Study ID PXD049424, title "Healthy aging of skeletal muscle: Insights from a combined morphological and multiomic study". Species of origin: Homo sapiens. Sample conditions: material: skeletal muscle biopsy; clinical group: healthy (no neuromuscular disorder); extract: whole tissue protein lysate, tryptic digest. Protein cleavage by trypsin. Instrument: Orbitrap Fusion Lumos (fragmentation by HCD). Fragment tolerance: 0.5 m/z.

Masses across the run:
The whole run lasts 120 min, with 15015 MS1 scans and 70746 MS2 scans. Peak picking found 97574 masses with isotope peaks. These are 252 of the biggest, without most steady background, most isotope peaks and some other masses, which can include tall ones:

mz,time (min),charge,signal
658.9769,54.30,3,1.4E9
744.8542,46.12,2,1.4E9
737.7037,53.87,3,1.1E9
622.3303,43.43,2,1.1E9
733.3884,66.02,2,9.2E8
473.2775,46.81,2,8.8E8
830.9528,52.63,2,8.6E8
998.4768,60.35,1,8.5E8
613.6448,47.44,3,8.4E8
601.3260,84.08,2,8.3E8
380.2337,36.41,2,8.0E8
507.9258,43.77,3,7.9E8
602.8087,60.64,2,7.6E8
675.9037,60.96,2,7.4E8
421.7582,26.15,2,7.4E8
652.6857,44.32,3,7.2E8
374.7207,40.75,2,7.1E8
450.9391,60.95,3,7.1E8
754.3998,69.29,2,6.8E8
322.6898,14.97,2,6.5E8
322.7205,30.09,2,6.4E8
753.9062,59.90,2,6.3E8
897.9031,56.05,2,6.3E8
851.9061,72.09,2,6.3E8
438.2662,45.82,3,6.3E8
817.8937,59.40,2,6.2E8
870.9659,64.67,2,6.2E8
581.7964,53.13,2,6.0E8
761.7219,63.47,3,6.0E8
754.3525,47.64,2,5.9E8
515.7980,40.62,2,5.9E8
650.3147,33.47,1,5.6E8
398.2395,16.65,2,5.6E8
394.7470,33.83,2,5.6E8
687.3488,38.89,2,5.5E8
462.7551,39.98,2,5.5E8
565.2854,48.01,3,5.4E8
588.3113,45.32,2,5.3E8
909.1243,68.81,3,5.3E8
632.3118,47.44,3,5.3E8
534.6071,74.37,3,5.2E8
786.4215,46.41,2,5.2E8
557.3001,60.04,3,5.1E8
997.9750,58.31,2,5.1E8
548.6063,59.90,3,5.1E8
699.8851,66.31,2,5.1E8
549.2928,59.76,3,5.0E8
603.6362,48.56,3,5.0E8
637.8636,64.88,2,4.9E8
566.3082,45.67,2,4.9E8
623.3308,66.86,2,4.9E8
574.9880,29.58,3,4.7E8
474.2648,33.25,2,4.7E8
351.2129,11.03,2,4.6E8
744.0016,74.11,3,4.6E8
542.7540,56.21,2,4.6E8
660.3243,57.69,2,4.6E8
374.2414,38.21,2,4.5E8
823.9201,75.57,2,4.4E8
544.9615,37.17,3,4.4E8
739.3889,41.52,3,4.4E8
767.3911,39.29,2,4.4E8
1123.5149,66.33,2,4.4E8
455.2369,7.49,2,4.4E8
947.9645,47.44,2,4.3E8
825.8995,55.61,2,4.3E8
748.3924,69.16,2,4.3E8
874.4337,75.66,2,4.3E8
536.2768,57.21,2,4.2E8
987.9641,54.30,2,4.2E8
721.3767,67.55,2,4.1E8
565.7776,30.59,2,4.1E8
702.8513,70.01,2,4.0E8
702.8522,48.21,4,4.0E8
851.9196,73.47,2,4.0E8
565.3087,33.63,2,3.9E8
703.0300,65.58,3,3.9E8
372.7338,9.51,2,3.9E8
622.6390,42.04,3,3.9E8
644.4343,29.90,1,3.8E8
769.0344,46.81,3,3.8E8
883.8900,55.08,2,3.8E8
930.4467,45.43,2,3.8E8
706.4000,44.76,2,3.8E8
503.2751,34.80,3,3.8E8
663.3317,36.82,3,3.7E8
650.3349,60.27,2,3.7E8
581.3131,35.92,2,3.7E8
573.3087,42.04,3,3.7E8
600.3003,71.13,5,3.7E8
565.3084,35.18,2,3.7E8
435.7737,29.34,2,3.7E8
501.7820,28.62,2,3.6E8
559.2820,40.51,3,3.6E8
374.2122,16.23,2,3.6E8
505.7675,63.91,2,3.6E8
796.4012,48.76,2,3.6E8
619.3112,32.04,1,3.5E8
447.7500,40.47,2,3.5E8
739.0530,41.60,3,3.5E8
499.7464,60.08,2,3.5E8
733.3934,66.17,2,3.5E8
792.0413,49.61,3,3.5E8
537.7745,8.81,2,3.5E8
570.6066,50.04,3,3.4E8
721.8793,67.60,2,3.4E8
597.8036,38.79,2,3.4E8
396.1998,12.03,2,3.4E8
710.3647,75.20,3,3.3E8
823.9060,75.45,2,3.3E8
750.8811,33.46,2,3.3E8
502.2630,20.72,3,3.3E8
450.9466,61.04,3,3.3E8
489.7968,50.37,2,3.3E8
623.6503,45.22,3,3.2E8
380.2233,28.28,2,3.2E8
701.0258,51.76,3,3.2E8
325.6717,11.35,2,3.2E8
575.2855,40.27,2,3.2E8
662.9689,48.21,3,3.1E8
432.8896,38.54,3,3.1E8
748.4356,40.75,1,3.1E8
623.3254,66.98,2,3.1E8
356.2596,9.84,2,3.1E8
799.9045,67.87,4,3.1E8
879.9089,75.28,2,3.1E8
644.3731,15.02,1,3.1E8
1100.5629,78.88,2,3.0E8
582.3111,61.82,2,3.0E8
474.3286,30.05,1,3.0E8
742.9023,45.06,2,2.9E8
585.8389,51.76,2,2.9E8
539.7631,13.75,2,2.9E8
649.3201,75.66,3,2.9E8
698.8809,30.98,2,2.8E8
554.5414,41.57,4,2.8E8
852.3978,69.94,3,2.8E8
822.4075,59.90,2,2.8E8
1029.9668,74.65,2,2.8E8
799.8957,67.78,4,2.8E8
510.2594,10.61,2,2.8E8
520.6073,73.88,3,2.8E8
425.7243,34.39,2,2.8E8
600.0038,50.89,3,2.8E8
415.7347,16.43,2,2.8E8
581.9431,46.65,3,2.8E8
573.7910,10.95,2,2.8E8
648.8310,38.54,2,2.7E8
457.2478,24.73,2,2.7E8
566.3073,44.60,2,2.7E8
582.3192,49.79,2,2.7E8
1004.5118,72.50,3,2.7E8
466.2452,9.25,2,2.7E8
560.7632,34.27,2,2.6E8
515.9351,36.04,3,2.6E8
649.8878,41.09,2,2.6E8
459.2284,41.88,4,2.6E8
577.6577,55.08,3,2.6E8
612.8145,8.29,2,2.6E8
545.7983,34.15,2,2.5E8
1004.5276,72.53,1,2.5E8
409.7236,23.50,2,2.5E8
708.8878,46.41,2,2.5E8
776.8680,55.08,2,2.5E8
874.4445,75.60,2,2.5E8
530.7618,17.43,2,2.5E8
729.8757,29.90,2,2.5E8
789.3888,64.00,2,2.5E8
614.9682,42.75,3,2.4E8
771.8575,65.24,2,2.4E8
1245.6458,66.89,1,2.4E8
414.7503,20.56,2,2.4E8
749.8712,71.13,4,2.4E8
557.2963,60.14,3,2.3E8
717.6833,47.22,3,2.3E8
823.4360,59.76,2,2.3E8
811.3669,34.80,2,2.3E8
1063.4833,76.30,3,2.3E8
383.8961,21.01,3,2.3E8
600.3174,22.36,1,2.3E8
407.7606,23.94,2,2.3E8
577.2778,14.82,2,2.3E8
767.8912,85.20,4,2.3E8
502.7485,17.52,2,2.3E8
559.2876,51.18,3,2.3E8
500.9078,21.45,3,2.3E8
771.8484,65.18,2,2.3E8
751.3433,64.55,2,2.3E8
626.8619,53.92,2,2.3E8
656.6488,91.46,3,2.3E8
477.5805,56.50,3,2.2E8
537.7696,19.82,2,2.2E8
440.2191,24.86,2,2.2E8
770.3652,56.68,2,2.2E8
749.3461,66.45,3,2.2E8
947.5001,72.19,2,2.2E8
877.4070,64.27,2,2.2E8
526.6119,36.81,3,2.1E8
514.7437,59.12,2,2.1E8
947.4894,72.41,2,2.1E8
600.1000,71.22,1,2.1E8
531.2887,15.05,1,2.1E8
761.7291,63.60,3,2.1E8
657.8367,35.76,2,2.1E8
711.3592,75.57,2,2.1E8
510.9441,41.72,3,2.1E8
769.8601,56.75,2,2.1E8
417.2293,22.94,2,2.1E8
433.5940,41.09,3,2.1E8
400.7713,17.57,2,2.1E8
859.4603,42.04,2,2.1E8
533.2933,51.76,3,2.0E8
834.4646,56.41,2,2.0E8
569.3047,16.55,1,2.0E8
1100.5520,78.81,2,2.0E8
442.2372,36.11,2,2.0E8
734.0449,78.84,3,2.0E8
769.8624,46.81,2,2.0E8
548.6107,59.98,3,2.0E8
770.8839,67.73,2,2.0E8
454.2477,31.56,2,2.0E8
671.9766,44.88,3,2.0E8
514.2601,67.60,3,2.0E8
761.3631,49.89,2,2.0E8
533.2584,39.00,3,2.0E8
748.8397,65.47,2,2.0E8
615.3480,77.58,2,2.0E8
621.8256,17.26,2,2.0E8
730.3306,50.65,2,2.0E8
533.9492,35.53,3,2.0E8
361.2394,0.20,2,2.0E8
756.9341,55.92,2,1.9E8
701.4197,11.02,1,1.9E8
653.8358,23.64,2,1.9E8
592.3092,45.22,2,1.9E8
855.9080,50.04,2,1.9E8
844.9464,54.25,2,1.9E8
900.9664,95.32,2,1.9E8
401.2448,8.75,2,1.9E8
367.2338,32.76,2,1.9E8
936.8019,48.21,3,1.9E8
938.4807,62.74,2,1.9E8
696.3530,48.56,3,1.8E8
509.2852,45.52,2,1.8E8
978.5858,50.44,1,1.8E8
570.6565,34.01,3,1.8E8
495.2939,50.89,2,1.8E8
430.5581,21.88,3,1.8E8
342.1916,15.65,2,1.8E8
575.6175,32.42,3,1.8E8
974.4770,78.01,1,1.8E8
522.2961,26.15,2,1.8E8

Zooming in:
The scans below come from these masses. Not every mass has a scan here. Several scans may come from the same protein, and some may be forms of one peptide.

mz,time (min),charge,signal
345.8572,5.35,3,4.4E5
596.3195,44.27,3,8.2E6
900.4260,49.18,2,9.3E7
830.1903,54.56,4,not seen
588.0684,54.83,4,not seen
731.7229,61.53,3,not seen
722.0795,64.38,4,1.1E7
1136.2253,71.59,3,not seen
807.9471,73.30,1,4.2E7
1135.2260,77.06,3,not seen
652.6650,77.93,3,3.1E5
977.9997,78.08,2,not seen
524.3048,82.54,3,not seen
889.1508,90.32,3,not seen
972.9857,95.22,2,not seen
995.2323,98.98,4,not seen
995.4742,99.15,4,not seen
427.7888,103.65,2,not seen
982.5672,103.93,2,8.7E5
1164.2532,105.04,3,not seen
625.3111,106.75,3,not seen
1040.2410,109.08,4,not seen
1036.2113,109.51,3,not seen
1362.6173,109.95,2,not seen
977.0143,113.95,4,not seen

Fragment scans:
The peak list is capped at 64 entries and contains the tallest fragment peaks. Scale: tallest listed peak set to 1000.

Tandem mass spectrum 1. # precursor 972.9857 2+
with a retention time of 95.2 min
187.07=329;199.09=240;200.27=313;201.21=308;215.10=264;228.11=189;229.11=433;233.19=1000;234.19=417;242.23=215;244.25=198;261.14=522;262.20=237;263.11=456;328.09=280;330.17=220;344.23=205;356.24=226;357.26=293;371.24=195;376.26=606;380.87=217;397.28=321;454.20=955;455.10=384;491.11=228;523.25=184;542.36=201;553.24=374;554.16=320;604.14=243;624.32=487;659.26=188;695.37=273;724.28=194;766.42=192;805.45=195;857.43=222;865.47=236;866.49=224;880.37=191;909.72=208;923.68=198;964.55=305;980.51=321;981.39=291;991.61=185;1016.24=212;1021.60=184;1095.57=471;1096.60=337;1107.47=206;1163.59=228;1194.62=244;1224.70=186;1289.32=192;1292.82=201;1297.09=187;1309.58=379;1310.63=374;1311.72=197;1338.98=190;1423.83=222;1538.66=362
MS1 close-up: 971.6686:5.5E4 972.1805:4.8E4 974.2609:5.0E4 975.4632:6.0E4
Interpretation: FLFDLDVDDGLAAVGYSK
Match probability: 99%
Source protein: Hydroxyacid-oxoacid transhydrogenase, mitochondrial (ADHFE1, Q8IWW8)
Fragment annotation: y3+ at 397.28, y4+ at 454.20, y5+ at 553.24, y6+ at 624.32, y7+ at 695.37, y9+ at 865.47, y10+ at 980.51, y11+ at 1095.57, y12+ at 1194.62, y13+ at 1309.58, b2+ at 261.14, b4+ at 523.25, a2+ at 233.19, y4+ iso1 at 455.10, y11+ iso1 at 1096.60, y13+ iso1 at 1310.63

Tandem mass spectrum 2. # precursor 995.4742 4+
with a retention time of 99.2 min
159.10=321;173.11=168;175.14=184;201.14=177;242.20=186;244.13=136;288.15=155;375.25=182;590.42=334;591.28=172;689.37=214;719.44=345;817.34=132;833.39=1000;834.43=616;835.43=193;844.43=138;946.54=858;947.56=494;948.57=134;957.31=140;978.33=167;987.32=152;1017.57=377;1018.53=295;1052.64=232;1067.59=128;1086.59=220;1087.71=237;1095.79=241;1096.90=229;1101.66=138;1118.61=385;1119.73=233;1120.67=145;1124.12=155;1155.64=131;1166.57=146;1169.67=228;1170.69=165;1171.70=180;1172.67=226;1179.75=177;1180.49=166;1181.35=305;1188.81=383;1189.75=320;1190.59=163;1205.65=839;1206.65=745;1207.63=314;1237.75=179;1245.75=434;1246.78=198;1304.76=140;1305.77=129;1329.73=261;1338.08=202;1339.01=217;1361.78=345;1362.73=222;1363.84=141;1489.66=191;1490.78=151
Interpretation: LSN(deam)GSEWLFHGKDEEEMLSWLQGVSTAINESQSIR
Match probability: 80%
Source protein: Isoform 2 of Spectrin beta chain, erythrocytic (SPTB, P11277-2), if the peptide is right
Fragment annotation: y1+ at 175.14, y3+ at 375.25, y5+ at 590.42, y6+ at 719.44, y7+ at 833.39, y8+ at 946.54, y9+ at 1017.57, y10+ at 1118.61, y11+ at 1205.65, y12+ at 1304.76, y13+ at 1361.78, y14+ at 1489.66, b2+ at 201.14, b10+ at 1172.67, b18++ at 1052.64, b20++ at 1188.81, b21++ at 1245.75, b23++ at 1338.08, y10-NH3+ at 1101.66, b10-NH3+ at 1155.64, a2+ at 173.11, y2+ or a3+ at 288.15, immonium W at 159.10, y5+ iso1 at 591.28, y7+ iso1 at 834.43, y8+ iso1 at 947.56, y10+ iso1 at 1119.73, y11+ iso1 at 1206.65, y12+ iso1 at 1305.77, y13+ iso1 at 1362.73, y14+ iso1 at 1490.78

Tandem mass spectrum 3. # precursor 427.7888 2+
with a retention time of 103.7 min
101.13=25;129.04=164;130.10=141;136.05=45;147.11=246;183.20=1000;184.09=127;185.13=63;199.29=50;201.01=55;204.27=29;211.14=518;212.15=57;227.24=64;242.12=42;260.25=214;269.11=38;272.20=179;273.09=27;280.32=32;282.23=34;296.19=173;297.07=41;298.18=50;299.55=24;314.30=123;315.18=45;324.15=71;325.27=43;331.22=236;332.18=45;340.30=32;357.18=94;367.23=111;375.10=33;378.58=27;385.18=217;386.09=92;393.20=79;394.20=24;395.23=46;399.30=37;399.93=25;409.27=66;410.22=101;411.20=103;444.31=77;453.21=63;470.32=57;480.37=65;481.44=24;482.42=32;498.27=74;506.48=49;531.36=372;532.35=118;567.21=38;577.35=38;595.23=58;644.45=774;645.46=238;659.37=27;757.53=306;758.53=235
Interpretation: PLISIALK
Match probability: 99%
Source protein: Phosphoglucomutase-1 (PGM1, P36871)
Fragment annotation: y1+ at 147.11, y2+ at 260.25, y3+ at 331.22, y4+ at 444.31, y5+ at 531.36, y6+ at 644.45, y7+ at 757.53, b2+ at 211.14, b3+ at 324.15, b4+ at 411.20, y1-H2O+ at 129.04, b4-H2O+ at 393.20, b6-H2O+ at 577.35, a2+ at 183.20, a3+ at 296.19, b4-H2O+ iso1 at 394.20, y5+ iso1 at 532.35, y6+ iso1 at 645.46

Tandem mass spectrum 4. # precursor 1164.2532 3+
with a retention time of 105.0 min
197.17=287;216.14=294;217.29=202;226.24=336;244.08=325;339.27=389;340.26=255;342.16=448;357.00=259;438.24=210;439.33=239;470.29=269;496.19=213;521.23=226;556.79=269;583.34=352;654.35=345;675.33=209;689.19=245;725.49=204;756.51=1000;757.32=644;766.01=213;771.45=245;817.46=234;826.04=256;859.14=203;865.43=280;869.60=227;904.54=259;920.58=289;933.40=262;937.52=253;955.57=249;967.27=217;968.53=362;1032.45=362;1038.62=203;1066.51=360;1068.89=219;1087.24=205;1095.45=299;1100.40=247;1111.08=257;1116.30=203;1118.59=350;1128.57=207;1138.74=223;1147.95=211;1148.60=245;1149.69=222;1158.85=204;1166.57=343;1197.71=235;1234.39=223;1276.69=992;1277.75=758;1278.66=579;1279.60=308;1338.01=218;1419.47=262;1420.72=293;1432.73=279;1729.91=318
Interpretation: SAIRDNNPVVVLENELMYGVPFEFPPEAQSK selected as M+1
Match probability: 90%
Source protein: Pyruvate dehydrogenase E1 component subunit beta, mitochondrial (PDHB, P11177)
Fragment annotation: y7+ at 756.51, y9+ at 1032.45, y11+ at 1276.69, y13+ at 1432.73, y16++ at 920.58, b7+ at 771.45, b10+ at 1066.51, b11++ at 583.34, b15++ at 826.04, y2-H2O+ at 216.14, b11-NH3+ at 1148.60, a3+ at 244.08, b11-NH3+ iso1 at 1149.69, y11+ iso1 at 1277.75

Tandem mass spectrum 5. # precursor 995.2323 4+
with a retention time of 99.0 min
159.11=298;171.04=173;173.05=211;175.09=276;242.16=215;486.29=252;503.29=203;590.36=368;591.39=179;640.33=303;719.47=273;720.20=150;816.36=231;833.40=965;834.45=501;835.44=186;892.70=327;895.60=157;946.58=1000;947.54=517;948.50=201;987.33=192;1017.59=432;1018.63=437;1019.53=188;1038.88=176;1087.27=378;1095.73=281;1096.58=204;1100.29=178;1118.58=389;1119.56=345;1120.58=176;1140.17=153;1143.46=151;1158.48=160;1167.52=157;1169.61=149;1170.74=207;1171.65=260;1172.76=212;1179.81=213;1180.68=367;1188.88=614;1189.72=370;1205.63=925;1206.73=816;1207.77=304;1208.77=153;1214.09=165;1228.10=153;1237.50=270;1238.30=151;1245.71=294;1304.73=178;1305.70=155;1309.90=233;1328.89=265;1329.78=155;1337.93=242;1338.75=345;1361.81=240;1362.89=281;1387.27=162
Interpretation: LSNGSEWLFHGKDEEEMLSWLQGVSTAINESQSIR
Match probability: 90%
Source protein: Isoform 2 of Spectrin beta chain, erythrocytic (SPTB, P11277-2)
Fragment annotation: y1+ at 175.09, y4+ at 503.29, y5+ at 590.36, y6+ at 719.47, y7+ at 833.40, y8+ at 946.58, y9+ at 1017.59, y10+ at 1118.58, y11+ at 1205.63, y12+ at 1304.73, y13+ at 1361.81, b10+ at 1171.65, b19++ at 1095.73, b20++ at 1188.88, b23++ at 1337.93, b24++ at 1387.27, y4-NH3+ at 486.29, y7-NH3+ at 816.36, b12-H2O+ at 1338.75, immonium W at 159.11, y5+ iso1 at 591.39, y7+ iso1 at 834.45, y8+ iso1 at 947.54, y10+ iso1 at 1119.56, b10+ iso1 at 1172.76, y11+ iso1 at 1206.73, y12+ iso1 at 1305.70

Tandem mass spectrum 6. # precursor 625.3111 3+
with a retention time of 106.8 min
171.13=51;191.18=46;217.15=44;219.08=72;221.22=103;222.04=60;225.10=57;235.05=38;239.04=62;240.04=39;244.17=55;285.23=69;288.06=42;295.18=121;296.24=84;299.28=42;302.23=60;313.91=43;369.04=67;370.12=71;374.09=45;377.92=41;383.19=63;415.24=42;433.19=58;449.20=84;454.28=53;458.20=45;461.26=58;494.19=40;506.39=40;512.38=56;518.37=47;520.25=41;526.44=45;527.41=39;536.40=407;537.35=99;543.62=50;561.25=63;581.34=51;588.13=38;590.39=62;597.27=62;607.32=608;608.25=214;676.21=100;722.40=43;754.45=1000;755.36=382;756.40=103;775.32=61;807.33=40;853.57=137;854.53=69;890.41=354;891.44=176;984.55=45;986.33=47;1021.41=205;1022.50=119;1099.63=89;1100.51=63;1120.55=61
Interpretation: FGVEQDVDMVFASFIR(me)
Match probability: 85%
Source protein: Pyruvate kinase PKM (PKM, P14618)
Fragment annotation: y2+ at 302.23, y3+ at 449.20, y4+ at 536.40, y5+ at 607.32, y6+ at 754.45, y7+ at 853.57, y8+ at 984.55, y9+ at 1099.63, b4+ at 433.19, b5+ at 561.25, b6+ at 676.21, b7+ at 775.32, b8+ at 890.41, b9+ at 1021.41, b10+ at 1120.55, y1-H2O+ at 171.13, y2-NH3+ at 285.23, y4-H2O+ at 518.37, y5-NH3+ at 590.39, b4-H2O+ at 415.24, y4+ iso1 at 537.35, y5+ iso1 at 608.25, y6+ iso1 at 755.36, y7+ iso1 at 854.53, b8+ iso1 at 891.44, b9+ iso1 at 1022.50, y9+ iso1 at 1100.51

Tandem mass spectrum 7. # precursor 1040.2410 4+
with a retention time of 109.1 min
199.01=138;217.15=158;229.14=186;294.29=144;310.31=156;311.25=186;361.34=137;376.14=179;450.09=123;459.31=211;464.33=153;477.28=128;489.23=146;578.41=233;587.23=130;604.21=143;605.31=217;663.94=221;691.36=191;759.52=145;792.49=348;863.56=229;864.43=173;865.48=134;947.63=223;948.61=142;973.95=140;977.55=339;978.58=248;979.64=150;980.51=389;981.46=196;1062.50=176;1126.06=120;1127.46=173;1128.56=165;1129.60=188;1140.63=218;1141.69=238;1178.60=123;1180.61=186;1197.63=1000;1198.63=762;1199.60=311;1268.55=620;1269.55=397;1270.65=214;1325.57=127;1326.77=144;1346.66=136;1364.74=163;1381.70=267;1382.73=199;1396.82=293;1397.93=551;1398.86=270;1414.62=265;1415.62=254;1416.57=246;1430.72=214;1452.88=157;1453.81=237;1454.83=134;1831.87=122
Interpretation: NPVYEDFDFSEAPMFTQPLVNTYAIAGYNATLNCSVR
Match probability: 90%
Source protein: Myosin-binding protein C, slow-type (MYBPC1, Q00872)
Fragment annotation: y3+ at 361.34, y4+ at 464.33, y5+ at 578.41, y6+ at 691.36, y7+ at 792.49, y8+ at 863.56, y9+ at 977.55, y9++ at 489.23, y10+ at 1140.63, y11+ at 1197.63, y12+ at 1268.55, y13+ at 1381.70, y14+ at 1452.88, b3+ at 311.25, b8+ at 980.51, b9+ at 1127.46, b12+ at 1414.62, y11-NH3+ at 1180.61, y13-NH3+ at 1364.74, b3-NH3+ at 294.29, b11-H2O+ at 1325.57, y9+ iso1 at 978.58, b8+ iso1 at 981.46, y11+ iso1 at 1198.63, y12+ iso1 at 1269.55, y13+ iso1 at 1382.73, b12+ iso1 at 1415.62

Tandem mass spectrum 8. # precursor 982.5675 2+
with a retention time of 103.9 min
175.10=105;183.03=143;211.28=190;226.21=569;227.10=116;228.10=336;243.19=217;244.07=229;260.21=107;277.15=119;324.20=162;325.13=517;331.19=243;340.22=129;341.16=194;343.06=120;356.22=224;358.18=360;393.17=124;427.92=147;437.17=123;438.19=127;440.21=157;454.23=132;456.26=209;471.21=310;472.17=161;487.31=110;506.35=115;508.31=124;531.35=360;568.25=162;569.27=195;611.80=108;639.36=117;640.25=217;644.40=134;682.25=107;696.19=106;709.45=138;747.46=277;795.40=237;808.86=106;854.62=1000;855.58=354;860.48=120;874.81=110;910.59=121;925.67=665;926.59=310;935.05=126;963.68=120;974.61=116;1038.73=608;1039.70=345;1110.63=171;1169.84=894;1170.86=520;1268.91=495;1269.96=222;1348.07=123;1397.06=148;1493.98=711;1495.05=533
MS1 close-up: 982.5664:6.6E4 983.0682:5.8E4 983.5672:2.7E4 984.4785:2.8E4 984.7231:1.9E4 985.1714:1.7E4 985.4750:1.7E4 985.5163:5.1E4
Relative to scan 3, the neutral mass is about 1109.56 Da heavier. The peaks in common include that scan's y2+, y3+, y5+ and y6+.
Interpretation: INQDPQVMLAPLISIALK
Match probability: 99%
Source protein: Phosphoglucomutase-1 (PGM1, P36871)
Fragment annotation: y2+ at 260.21, y3+ at 331.19, y5+ at 531.35, y6+ at 644.40, y8+ at 854.62, y9+ at 925.67, y10+ at 1038.73, y11+ at 1169.84, y12+ at 1268.91, y13+ at 1397.06, y14+ at 1493.98, y14++ at 747.46, b2+ at 228.10, b3+ at 356.22, b4+ at 471.21, b5+ at 568.25, b6+ at 696.19, b7+ at 795.40, b10+ at 1110.63, y2-NH3+ at 243.19, b2-NH3+ at 211.28, b4-NH3+ at 454.23, y8+ iso1 at 855.58, y10+ iso1 at 1039.70, y11+ iso1 at 1170.86, y12+ iso1 at 1269.96, y14+ iso1 at 1495.05

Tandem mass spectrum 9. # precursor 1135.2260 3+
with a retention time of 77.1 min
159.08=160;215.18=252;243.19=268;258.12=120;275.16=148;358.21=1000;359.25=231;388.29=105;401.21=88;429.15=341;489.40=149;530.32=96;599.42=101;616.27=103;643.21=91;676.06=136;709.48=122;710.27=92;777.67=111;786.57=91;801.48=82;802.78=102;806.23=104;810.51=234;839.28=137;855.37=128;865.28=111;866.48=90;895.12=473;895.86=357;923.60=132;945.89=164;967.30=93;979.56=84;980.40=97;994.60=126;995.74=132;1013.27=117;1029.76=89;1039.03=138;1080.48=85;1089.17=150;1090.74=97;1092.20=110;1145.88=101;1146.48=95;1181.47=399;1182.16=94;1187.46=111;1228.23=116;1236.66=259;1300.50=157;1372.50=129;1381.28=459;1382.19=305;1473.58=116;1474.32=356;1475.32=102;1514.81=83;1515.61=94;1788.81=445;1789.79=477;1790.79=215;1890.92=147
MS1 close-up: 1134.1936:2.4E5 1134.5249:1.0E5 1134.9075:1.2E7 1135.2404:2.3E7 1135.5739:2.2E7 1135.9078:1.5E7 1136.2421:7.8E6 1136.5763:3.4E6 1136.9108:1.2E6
Interpretation: IEDVWGENVALTWTPPKDDGN(deam)AAITGYTIQK
Match probability: 35%
Runners-up: IEDVWGEN(deam)VALTWTPPKDDGNAAITGYTIQK, probability 10%
The site of the modification is ambiguous.
Source protein: Myosin-binding protein C, slow-type (MYBPC1, Q00872), if the peptide is right
Fragment annotation, assuming the first: y2+ at 275.16, y3+ at 388.29, y4+ at 489.40, y6+ at 709.48, y7+ at 810.51, y8+ at 923.60, y9+ at 994.60, y17++ at 895.12, y18+ at 1890.92, y18++ at 945.89, y19++ at 1039.03, y21++ at 1146.48, y22++ at 1181.47, y26++ at 1381.28, y27++ at 1474.32, b2+ at 243.19, b3+ at 358.21, b5+ at 643.21, y2-NH3+ at 258.12, y28-H2O++ at 1514.81, a2+ at 215.18, immonium W at 159.08, b3+ iso1 at 359.25

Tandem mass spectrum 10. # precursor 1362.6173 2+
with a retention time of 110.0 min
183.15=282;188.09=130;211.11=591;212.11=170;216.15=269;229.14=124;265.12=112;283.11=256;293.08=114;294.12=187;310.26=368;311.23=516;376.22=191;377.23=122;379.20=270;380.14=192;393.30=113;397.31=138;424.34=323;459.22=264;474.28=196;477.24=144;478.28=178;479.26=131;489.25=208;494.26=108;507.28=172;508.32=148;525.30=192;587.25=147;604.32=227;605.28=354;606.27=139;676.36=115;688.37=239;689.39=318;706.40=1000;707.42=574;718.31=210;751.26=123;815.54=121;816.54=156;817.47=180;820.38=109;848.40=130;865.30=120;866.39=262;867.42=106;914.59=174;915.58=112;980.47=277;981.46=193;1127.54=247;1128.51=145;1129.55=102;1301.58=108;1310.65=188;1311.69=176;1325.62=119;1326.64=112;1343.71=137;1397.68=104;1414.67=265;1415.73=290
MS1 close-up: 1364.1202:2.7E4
Relative to scan 7, this peptide measures about 1433.71 Da lighter. The peaks in common include that scan's b3+, b8+, b9+ and b12+.
Interpretation: NPVYEDFDFSEAPMFTQPLVNTY
Match probability: 99%
Source protein: Myosin-binding protein C, slow-type (MYBPC1, Q00872)
Fragment annotation: y2+ at 283.11, y3+ at 397.31, y6+ at 706.40, y11+ at 1310.65, b2+ at 212.11, b3+ at 311.23, b4+ at 474.28, b6+ at 718.31, b7+ at 865.30, b8+ at 980.47, b9+ at 1127.54, b11+ at 1343.71, b12+ at 1414.67, y2-H2O+ at 265.12, y3-H2O+ at 379.20, y4-H2O+ at 478.28, y6-H2O+ at 688.37, y6-NH3+ at 689.39, y7-NH3+ at 817.47, b3-NH3+ at 294.12, b7-NH3+ at 848.40, b11-H2O+ at 1325.62, b12-NH3+ at 1397.68, y6+ iso1 at 707.42, b8+ iso1 at 981.46, b9+ iso1 at 1128.51, y11+ iso1 at 1311.69, b11-H2O+ iso1 at 1326.64, b12+ iso1 at 1415.73

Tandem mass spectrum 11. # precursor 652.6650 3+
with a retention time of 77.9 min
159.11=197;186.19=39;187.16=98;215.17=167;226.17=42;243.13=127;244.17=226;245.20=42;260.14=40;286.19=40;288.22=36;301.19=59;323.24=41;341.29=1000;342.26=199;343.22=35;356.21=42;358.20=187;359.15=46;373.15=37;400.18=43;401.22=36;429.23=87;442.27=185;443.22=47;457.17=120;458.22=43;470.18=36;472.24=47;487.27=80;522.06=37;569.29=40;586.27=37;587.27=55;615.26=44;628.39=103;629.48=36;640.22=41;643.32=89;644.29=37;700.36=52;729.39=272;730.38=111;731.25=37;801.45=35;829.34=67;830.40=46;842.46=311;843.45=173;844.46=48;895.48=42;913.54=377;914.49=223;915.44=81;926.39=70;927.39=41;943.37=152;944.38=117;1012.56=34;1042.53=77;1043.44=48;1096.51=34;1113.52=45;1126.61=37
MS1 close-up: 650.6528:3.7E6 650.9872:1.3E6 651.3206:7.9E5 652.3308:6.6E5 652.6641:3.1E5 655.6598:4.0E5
Interpretation: IEDVWGENVALTWTPPK selected as M+1
Match probability: 55%
Runners-up: IEDVWGEN(deam)VALTWTPPK, probability 30%
The extra dalton could be deamidation or an isotope peak.
Source protein: Myosin-binding protein C, slow-type (MYBPC1, Q00872)
Fragment annotation, assuming the first: y2+ at 244.17, y3+ at 341.29, y4+ at 442.27, y5+ at 628.39, y6+ at 729.39, y7+ at 842.46, y8+ at 913.54, y9+ at 1012.56, y10+ at 1126.61, b2+ at 243.13, b3+ at 358.20, b5+ at 643.32, b6+ at 700.36, b7+ at 829.34, b8+ at 943.37, b8++ at 472.24, b9+ at 1042.53, b10+ at 1113.52, y2-H2O+ at 226.17, y3-H2O+ at 323.24, y8-H2O+ at 895.48, b8-NH3+ at 926.39, b10-NH3+ at 1096.51, a2+ at 215.17, a4+ at 429.23, b4+ or y8++ at 457.17, immonium W at 159.11, b3+ iso1 at 359.15, y4+ iso1 at 443.22, y5+ iso1 at 629.48, b5+ iso1 at 644.29, y6+ iso1 at 730.38, y7+ iso1 at 843.45, y8+ iso1 at 914.49, b8-NH3+ iso1 at 927.39, b8+ iso1 at 944.38, b9+ iso1 at 1043.44

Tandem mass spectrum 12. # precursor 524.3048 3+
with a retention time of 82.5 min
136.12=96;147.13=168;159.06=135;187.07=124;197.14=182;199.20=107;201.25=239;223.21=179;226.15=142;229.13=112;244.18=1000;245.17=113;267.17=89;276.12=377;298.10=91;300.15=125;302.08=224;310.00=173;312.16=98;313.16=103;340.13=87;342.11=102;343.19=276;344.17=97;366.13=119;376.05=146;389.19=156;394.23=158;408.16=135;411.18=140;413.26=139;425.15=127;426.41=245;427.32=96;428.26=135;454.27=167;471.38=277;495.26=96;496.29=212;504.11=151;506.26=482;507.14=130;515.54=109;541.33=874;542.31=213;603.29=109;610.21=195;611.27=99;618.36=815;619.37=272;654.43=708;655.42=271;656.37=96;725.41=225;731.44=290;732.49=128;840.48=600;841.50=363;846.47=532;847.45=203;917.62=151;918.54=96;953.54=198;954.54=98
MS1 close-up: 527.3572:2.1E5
Interpretation: SPER(cit)FLQLGAKVPK
Match probability: 60%
Source protein: Mitochondrial inner membrane m-AAA protease component paraplegin (SPG7, Q9UQ90), if the peptide is right
Fragment annotation: y1+ at 147.13, y2+ at 244.18, y3+ at 343.19, y8+ at 840.48, y9+ at 953.54, b5+ at 618.36, b6+ at 731.44, b9++ at 515.54, y2-H2O+ at 226.15, b9-H2O++ at 506.26, y4-NH3+ or b4-NH3+ at 454.27, y4+ or b4+ at 471.38, b5+ iso1 at 619.37, b6+ iso1 at 732.49, y8+ iso1 at 841.50, y9+ iso1 at 954.54

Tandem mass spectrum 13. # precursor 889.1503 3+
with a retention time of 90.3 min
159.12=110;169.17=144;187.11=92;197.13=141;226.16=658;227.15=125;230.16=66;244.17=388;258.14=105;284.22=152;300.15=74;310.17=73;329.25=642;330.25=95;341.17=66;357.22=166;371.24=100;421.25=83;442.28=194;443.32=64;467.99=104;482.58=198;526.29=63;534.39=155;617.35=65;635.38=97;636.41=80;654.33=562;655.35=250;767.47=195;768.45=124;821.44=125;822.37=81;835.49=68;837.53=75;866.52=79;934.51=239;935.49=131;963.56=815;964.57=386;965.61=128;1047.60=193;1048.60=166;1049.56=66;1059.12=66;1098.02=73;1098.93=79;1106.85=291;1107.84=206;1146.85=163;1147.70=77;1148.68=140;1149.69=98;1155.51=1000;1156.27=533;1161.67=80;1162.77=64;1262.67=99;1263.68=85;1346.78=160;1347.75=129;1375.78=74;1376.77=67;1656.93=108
Interpretation: VSGLPPPELTWLLNGQPVLPDASHK
Match probability: 99%
Source protein: Myopalladin (MYPN, Q86TC9)
Fragment annotation: y2+ at 284.22, y3+ at 371.24, y4+ at 442.28, y6+ at 654.33, y7+ at 767.47, y8+ at 866.52, y9+ at 963.56, y9++ at 482.58, y11+ at 1148.68, y12+ at 1262.67, y13+ at 1375.78, y20++ at 1106.85, y21++ at 1155.51, b2+ at 187.11, b3+ at 244.17, b4+ at 357.22, y15-H2O+ at 1656.93, b2-H2O+ at 169.17, b3-H2O+ at 226.16, a4+ at 329.25, immonium W at 159.12, y4+ iso1 at 443.32, y6+ iso1 at 655.35, y7+ iso1 at 768.45, y9+ iso1 at 964.57, y12+ iso1 at 1263.68, y13+ iso1 at 1376.77

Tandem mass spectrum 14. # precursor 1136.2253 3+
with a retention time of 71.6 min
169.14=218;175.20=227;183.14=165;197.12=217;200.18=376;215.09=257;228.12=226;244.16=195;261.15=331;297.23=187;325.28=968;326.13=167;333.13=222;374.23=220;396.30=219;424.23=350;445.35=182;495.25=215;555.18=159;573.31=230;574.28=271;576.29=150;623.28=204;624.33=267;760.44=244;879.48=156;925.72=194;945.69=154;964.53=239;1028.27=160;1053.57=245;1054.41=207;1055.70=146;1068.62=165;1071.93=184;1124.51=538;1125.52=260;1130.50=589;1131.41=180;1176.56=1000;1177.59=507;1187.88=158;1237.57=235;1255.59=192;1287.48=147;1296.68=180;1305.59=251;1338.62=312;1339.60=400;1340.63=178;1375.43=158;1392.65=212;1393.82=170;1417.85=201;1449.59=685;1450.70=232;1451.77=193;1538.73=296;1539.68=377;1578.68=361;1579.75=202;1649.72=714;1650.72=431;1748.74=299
Interpretation: ELENSPDIHIVQAGNLHSLTIAEAFEEDTGR selected as M+1
Match probability: 65%
Runners-up: ELENSPDIHIVQAGN(deam)LHSLTIAEAFEEDTGR, probability 20%
The extra dalton could be deamidation or an isotope peak.
Source protein: Myopalladin (MYPN, Q86TC9)
Fragment annotation, assuming the first: y1+ at 175.20, y3+ at 333.13, y9+ at 1053.57, y10+ at 1124.51, y11+ at 1237.57, y12+ at 1338.62, y14+ at 1538.73, b5+ at 573.31, b11++ at 624.33, b5-H2O+ at 555.18, b17-H2O++ at 925.72, b29-H2O++ at 1578.68, a2+ or y2-NH3+ at 215.09, y9+ iso1 at 1054.41, y10+ iso1 at 1125.52

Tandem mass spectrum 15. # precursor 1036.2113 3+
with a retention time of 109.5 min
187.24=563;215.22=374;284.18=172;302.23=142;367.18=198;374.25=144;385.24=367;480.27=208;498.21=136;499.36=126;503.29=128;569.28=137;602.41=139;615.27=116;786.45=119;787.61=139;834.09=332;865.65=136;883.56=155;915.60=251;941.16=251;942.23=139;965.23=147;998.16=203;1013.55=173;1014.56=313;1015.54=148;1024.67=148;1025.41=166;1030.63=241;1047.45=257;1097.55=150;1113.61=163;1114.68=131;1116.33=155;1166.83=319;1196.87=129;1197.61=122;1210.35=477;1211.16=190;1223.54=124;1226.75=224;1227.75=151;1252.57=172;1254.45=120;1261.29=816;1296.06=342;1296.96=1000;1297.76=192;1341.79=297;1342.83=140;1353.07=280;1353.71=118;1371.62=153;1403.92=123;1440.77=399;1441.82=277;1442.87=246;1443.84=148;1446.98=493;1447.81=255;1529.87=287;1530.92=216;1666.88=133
Interpretation: TLSTIATSTDAASVVHSTDLVVEAIVENLK and a sodium ion in place of a proton (+21.982 Da), position not fixed by the fragments
Match probability: 90%
Source protein: Hydroxyacyl-coenzyme A dehydrogenase, mitochondrial (HADH, Q16836)
Fragment annotation: y3+ at 374.25, y4+ at 503.29, y5+ at 602.41, y7+ at 786.45, y8+ at 915.60, y9+ at 1014.56, y10+ at 1113.61, y11+ at 1226.75, y12+ at 1341.79, y13+ at 1442.87, y14+ at 1529.87, y15+ at 1666.88, y15++ at 834.09, y21++ at 1116.33, y22++ at 1166.83, y23++ at 1210.35, y25++ at 1296.06, y26++ at 1353.07, y28++ at 1446.98, y28+++ at 965.23, b2+ at 215.22, b3+ at 302.23, b10+ at 1013.55, b15+ at 1440.77, b19++ at 941.16, b24++ at 1196.87, b3-H2O+ at 284.18, b4-H2O+ at 385.24, a2+ at 187.24, y16++ or b18++ at 883.56, b21++ or y20++ at 1047.45, precursor-H2O+++ at 1030.63, y9+ iso1 at 1015.54, y10+ iso1 at 1114.68, y11+ iso1 at 1227.75, y12+ iso1 at 1342.83, b15+ iso1 at 1441.82, y13+ iso1 at 1443.84, y14+ iso1 at 1530.92

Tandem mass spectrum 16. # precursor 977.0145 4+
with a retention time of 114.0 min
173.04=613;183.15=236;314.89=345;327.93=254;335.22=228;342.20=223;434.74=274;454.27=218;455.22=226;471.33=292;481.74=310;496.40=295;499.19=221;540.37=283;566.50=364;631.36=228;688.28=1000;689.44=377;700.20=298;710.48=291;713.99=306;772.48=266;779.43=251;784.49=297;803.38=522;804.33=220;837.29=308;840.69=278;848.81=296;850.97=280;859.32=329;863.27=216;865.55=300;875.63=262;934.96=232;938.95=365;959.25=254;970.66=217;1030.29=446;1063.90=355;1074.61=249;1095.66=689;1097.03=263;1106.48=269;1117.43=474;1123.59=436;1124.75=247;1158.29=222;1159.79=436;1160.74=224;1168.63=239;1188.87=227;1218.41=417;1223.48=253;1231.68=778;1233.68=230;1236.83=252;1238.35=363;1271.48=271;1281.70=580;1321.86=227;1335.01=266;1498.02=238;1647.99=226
Interpretation: SLGNVIDPLDVIYGISLQGLHN(deam)QLLNSNLDPSEVEK
Match probability: 35%
Runners-up: SLGNVIDPLDVIYGISLQGLHNQ(deam)LLNSNLDPSEVEK, probability 20%; SLGNVIDPLDVIYGISLQGLHNQLLNSNLDPSEVEK selected as M+1, probability 20%; SLGNVIDPLDVIYGISLQ(deam)GLHNQLLNSNLDPSEVEK, probability 10%
Source protein: Valine--tRNA ligase (VARS1, P26640)
Fragment annotation, assuming the first: y6+ at 688.28, y7+ at 803.38, y9+ at 1030.29, y10+ at 1117.43, y11+ at 1231.68, y15++ at 850.97, y21++ at 1168.63, y24++ at 1335.01, b5+ at 471.33, b11+ at 1123.59, b12+ at 1236.83, b2-H2O+ at 183.15, b5-NH3+ at 454.27, b11-NH3+ at 1106.48, a2+ at 173.04, b8-NH3+ or y21+++ at 779.43, y6+ iso1 at 689.44, y7+ iso1 at 804.33, b11+ iso1 at 1124.75

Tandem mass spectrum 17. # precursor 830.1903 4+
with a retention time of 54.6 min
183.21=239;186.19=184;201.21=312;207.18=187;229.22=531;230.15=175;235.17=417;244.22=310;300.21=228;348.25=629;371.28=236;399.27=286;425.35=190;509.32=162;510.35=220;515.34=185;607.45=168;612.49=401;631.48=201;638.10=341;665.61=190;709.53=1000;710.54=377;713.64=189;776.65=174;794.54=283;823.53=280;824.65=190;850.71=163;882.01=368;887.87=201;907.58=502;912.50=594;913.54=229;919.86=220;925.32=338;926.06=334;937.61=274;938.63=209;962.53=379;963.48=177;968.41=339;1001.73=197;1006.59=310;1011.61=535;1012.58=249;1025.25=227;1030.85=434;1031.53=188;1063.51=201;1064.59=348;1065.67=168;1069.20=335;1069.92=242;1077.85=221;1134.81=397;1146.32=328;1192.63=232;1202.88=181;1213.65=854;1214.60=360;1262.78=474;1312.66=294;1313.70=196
Interpretation: LDSTQLQQLHNQVLLEQHQLQNPPPSSPK
Match probability: 99%
Source protein: Myopalladin (MYPN, Q86TC9)
Fragment annotation: y2+ at 244.22, y5+ at 515.34, y6+ at 612.49, y7+ at 709.53, y8+ at 823.53, y10+ at 1064.59, y11+ at 1192.63, y12++ at 665.61, y15++ at 850.71, y17+++ at 638.10, y19++ at 1077.85, y20++ at 1146.32, y21++ at 1202.88, y23+++ at 887.87, y24+++ at 925.32, y26+++ at 1001.73, y27+++ at 1030.85, b2+ at 229.22, y12-NH3+ at 1312.66, b4-H2O+ at 399.27, a2+ at 201.21, y7+ iso1 at 710.54, y8+ iso1 at 824.65, y10+ iso1 at 1065.67, y12-NH3+ iso1 at 1313.70

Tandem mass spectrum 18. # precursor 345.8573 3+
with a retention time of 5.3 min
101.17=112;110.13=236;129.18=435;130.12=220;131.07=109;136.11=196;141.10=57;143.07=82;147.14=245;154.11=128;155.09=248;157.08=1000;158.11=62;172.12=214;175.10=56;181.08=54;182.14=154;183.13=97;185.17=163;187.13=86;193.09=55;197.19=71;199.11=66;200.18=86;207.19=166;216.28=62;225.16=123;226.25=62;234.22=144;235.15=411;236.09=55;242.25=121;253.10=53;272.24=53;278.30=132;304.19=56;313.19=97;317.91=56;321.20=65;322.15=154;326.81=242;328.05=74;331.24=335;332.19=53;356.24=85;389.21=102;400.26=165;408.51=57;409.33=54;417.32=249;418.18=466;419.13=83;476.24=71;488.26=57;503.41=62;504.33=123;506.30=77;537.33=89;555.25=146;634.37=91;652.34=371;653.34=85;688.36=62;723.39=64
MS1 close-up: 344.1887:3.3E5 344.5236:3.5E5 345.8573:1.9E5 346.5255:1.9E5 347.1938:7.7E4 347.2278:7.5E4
Interpretation: ALQAPHSPSK
Match probability: 99%
Source protein: Pre-B-cell leukemia transcription factor-interacting protein 1 (PBXIP1, Q96AQ6)
Fragment annotation: y1+ at 147.14, y2+ at 234.22, y3+ at 331.24, y4+ at 418.18, y5+ at 555.25, y5++ at 278.30, y6+ at 652.34, y6++ at 326.81, y7+ at 723.39, b2+ at 185.17, b3+ at 313.19, y1-H2O+ at 129.18, y4-H2O+ at 400.26, y5-H2O+ at 537.33, y6-H2O+ at 634.37, b7-NH3+ at 688.36, a2+ at 157.08, a4+ at 356.24, immonium H at 110.13, y4+ iso1 at 419.13, y6+ iso1 at 653.34

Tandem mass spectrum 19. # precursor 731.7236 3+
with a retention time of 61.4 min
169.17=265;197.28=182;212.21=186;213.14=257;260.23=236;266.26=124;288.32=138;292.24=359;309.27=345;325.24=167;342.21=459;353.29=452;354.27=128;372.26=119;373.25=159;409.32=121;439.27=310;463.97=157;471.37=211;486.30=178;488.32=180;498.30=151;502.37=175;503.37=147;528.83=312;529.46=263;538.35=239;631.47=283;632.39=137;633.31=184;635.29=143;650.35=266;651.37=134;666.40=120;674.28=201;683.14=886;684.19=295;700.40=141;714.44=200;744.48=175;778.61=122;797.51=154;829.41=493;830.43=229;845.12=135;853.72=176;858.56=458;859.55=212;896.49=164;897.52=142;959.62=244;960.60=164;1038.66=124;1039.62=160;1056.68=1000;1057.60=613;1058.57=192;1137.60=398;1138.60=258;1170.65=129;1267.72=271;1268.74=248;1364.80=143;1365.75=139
Interpretation: YKPVPDEPPNPTNIEEILK
Match probability: 99%
Source protein: Tropomodulin-4 (TMOD4, Q9NZQ9)
Fragment annotation: y2+ at 260.23, y3+ at 373.25, y4+ at 502.37, y5+ at 631.47, y6+ at 744.48, y7+ at 858.56, y8+ at 959.62, y9+ at 1056.68, y9++ at 528.83, y10+ at 1170.65, y11+ at 1267.72, y12+ at 1364.80, y12++ at 683.14, y15++ at 853.72, b2+ at 292.24, b4+ at 488.32, b6+ at 700.40, b7+ at 829.41, b8++ at 463.97, b10+ at 1137.60, y9-H2O+ at 1038.66, y9-NH3+ at 1039.62, b3-NH3+ at 372.26, y5+ iso1 at 632.39, b7+ iso1 at 830.43, y7+ iso1 at 859.55, y8+ iso1 at 960.60, y9+ iso1 at 1057.60, b10+ iso1 at 1138.60, y11+ iso1 at 1268.74, y12+ iso1 at 1365.75

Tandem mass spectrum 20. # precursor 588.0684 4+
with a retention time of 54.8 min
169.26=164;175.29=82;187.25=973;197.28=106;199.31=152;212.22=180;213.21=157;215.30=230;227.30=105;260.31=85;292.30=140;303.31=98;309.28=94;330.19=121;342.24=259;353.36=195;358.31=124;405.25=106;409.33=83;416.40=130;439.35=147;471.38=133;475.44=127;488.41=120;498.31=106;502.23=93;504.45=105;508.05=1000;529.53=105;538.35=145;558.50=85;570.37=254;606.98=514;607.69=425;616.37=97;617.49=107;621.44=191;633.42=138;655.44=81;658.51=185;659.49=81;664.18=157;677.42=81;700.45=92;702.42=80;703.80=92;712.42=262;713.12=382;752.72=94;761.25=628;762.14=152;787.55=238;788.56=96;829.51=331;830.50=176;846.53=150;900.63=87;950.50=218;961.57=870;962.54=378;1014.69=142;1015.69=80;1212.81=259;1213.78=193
Relative to scan 19, this peptide measures about 156.10 Da heavier. Recurring here: that scan's b2+, b4+, b6+ and b7+. Moved by the same mass: that scan's y2+ to 416.40 (y3+ here), y3+ to 529.53 (y4+ here), y4+ to 658.51 (y5+ here), y5+ to 787.55 (y6+ here), y6+ to 900.63 (y7+ here).
Interpretation: YKPVPDEPPNPTNIEEILKR
Match probability: 99%
Source protein: Tropomodulin-4 (TMOD4, Q9NZQ9)
Fragment annotation: y1+ at 175.29, y2+ at 303.31, y3+ at 416.40, y4+ at 529.53, y5+ at 658.51, y6+ at 787.55, y7+ at 900.63, y8+ at 1014.69, y9++ at 558.50, y10+ at 1212.81, y10++ at 606.98, y10+++ at 405.25, y11++ at 664.18, y12++ at 712.42, y13++ at 761.25, b2+ at 292.30, b4+ at 488.41, b6+ at 700.45, b7+ at 829.51, b15++ at 846.53, b4-NH3+ at 471.38, y13+++ or y8++ at 508.05, y5+ iso1 at 659.49, y6+ iso1 at 788.56, b7+ iso1 at 830.50, y8+ iso1 at 1015.69, y10+ iso1 at 1213.78

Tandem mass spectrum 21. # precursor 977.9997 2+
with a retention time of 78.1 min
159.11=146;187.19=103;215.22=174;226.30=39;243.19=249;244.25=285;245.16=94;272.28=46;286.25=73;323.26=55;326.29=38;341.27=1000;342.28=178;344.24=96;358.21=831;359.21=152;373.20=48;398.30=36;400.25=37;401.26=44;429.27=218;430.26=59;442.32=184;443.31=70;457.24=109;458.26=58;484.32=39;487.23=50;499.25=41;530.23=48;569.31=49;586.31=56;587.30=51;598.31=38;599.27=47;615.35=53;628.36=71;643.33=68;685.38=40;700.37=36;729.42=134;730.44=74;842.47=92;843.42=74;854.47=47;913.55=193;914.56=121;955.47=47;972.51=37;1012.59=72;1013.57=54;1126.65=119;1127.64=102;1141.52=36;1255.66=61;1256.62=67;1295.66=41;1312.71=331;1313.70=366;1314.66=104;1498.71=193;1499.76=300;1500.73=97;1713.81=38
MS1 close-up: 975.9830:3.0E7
Interpretation: IEDVWGENVALTWTPPK
Match probability: 99%
Source protein: Myosin-binding protein C, slow-type (MYBPC1, Q00872)
Fragment annotation: y2+ at 244.25, y3+ at 341.27, y4+ at 442.32, y5+ at 628.36, y6+ at 729.42, y7+ at 842.47, y8+ at 913.55, y9+ at 1012.59, y10+ at 1126.65, y11+ at 1255.66, y12+ at 1312.71, y13+ at 1498.71, b2+ at 243.19, b3+ at 358.21, b4+ at 457.24, b5+ at 643.33, b6+ at 700.37, y3-H2O+ at 323.26, y12-NH3+ at 1295.66, a2+ at 215.22, a4+ at 429.27, a5+ at 615.35, immonium W at 159.11, b3+ iso1 at 359.21, y4+ iso1 at 443.31, y6+ iso1 at 730.44, y8+ iso1 at 914.56, y9+ iso1 at 1013.57, y10+ iso1 at 1127.64

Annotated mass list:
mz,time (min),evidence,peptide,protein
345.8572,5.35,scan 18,ALQAPHSPSK,PBXIP1
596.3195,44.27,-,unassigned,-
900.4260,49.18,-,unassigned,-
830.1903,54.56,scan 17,LDSTQLQQLHNQVLLEQHQLQNPPPSSPK,MYPN
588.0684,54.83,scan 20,YKPVPDEPPNPTNIEEILKR,TMOD4
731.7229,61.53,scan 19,YKPVPDEPPNPTNIEEILK,TMOD4
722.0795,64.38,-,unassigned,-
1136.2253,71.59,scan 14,ELENSPDIHIVQAGNLHSLTIAEAFEEDTGR selected as M+1 (uncertain),MYPN
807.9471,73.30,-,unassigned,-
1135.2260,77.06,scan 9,IEDVWGENVALTWTPPKDDGN(deam)AAITGYTIQK (only a guess),"MYBPC1, if the peptide is right"
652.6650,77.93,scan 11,IEDVWGENVALTWTPPK selected as M+1 (uncertain),MYBPC1
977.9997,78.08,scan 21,IEDVWGENVALTWTPPK,MYBPC1
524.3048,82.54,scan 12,SPER(cit)FLQLGAKVPK (uncertain),"SPG7, if the peptide is right"
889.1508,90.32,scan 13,VSGLPPPELTWLLNGQPVLPDASHK,MYPN
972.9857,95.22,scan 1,FLFDLDVDDGLAAVGYSK,ADHFE1
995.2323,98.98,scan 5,LSNGSEWLFHGKDEEEMLSWLQGVSTAINESQSIR,SPTB
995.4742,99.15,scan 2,LSN(deam)GSEWLFHGKDEEEMLSWLQGVSTAINESQSIR (uncertain),"SPTB, if the peptide is right"
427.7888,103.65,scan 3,PLISIALK,PGM1
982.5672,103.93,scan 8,INQDPQVMLAPLISIALK,PGM1
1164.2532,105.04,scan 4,SAIRDNNPVVVLENELMYGVPFEFPPEAQSK selected as M+1,PDHB
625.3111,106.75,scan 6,FGVEQDVDMVFASFIR(me),PKM
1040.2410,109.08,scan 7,NPVYEDFDFSEAPMFTQPLVNTYAIAGYNATLNCSVR,MYBPC1
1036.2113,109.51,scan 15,TLSTIATSTDAASVVHSTDLVVEAIVENLK + a sodium ion in place of a proton (+21.982 Da) (site open),HADH
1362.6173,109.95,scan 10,NPVYEDFDFSEAPMFTQPLVNTY,MYBPC1
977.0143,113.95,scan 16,SLGNVIDPLDVIYGISLQGLHN(deam)QLLNSNLDPSEVEK (modification uncertain),VARS1

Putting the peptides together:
- Scans 3 and 8: 2 peptides of Phosphoglucomutase-1 (PGM1, P36871). These scans cover residues 528-545 of its 562 residues.
- Scans 7, 10, 11 and 21: 3 peptides of Myosin-binding protein C, slow-type (MYBPC1, Q00872). These scans cover residues 940-956 and 1035-1071 of its 1141 residues. Scan 9 may belong here too.
- Scans 13, 14 and 17: 3 peptides of Myopalladin (MYPN, Q86TC9). These scans cover residues 308-338, 658-686 and 1096-1120 of its 1320 residues.
- Scans 19 and 20: 2 peptides of Tropomodulin-4 (TMOD4, Q9NZQ9). These scans cover residues 170-189 of its 345 residues.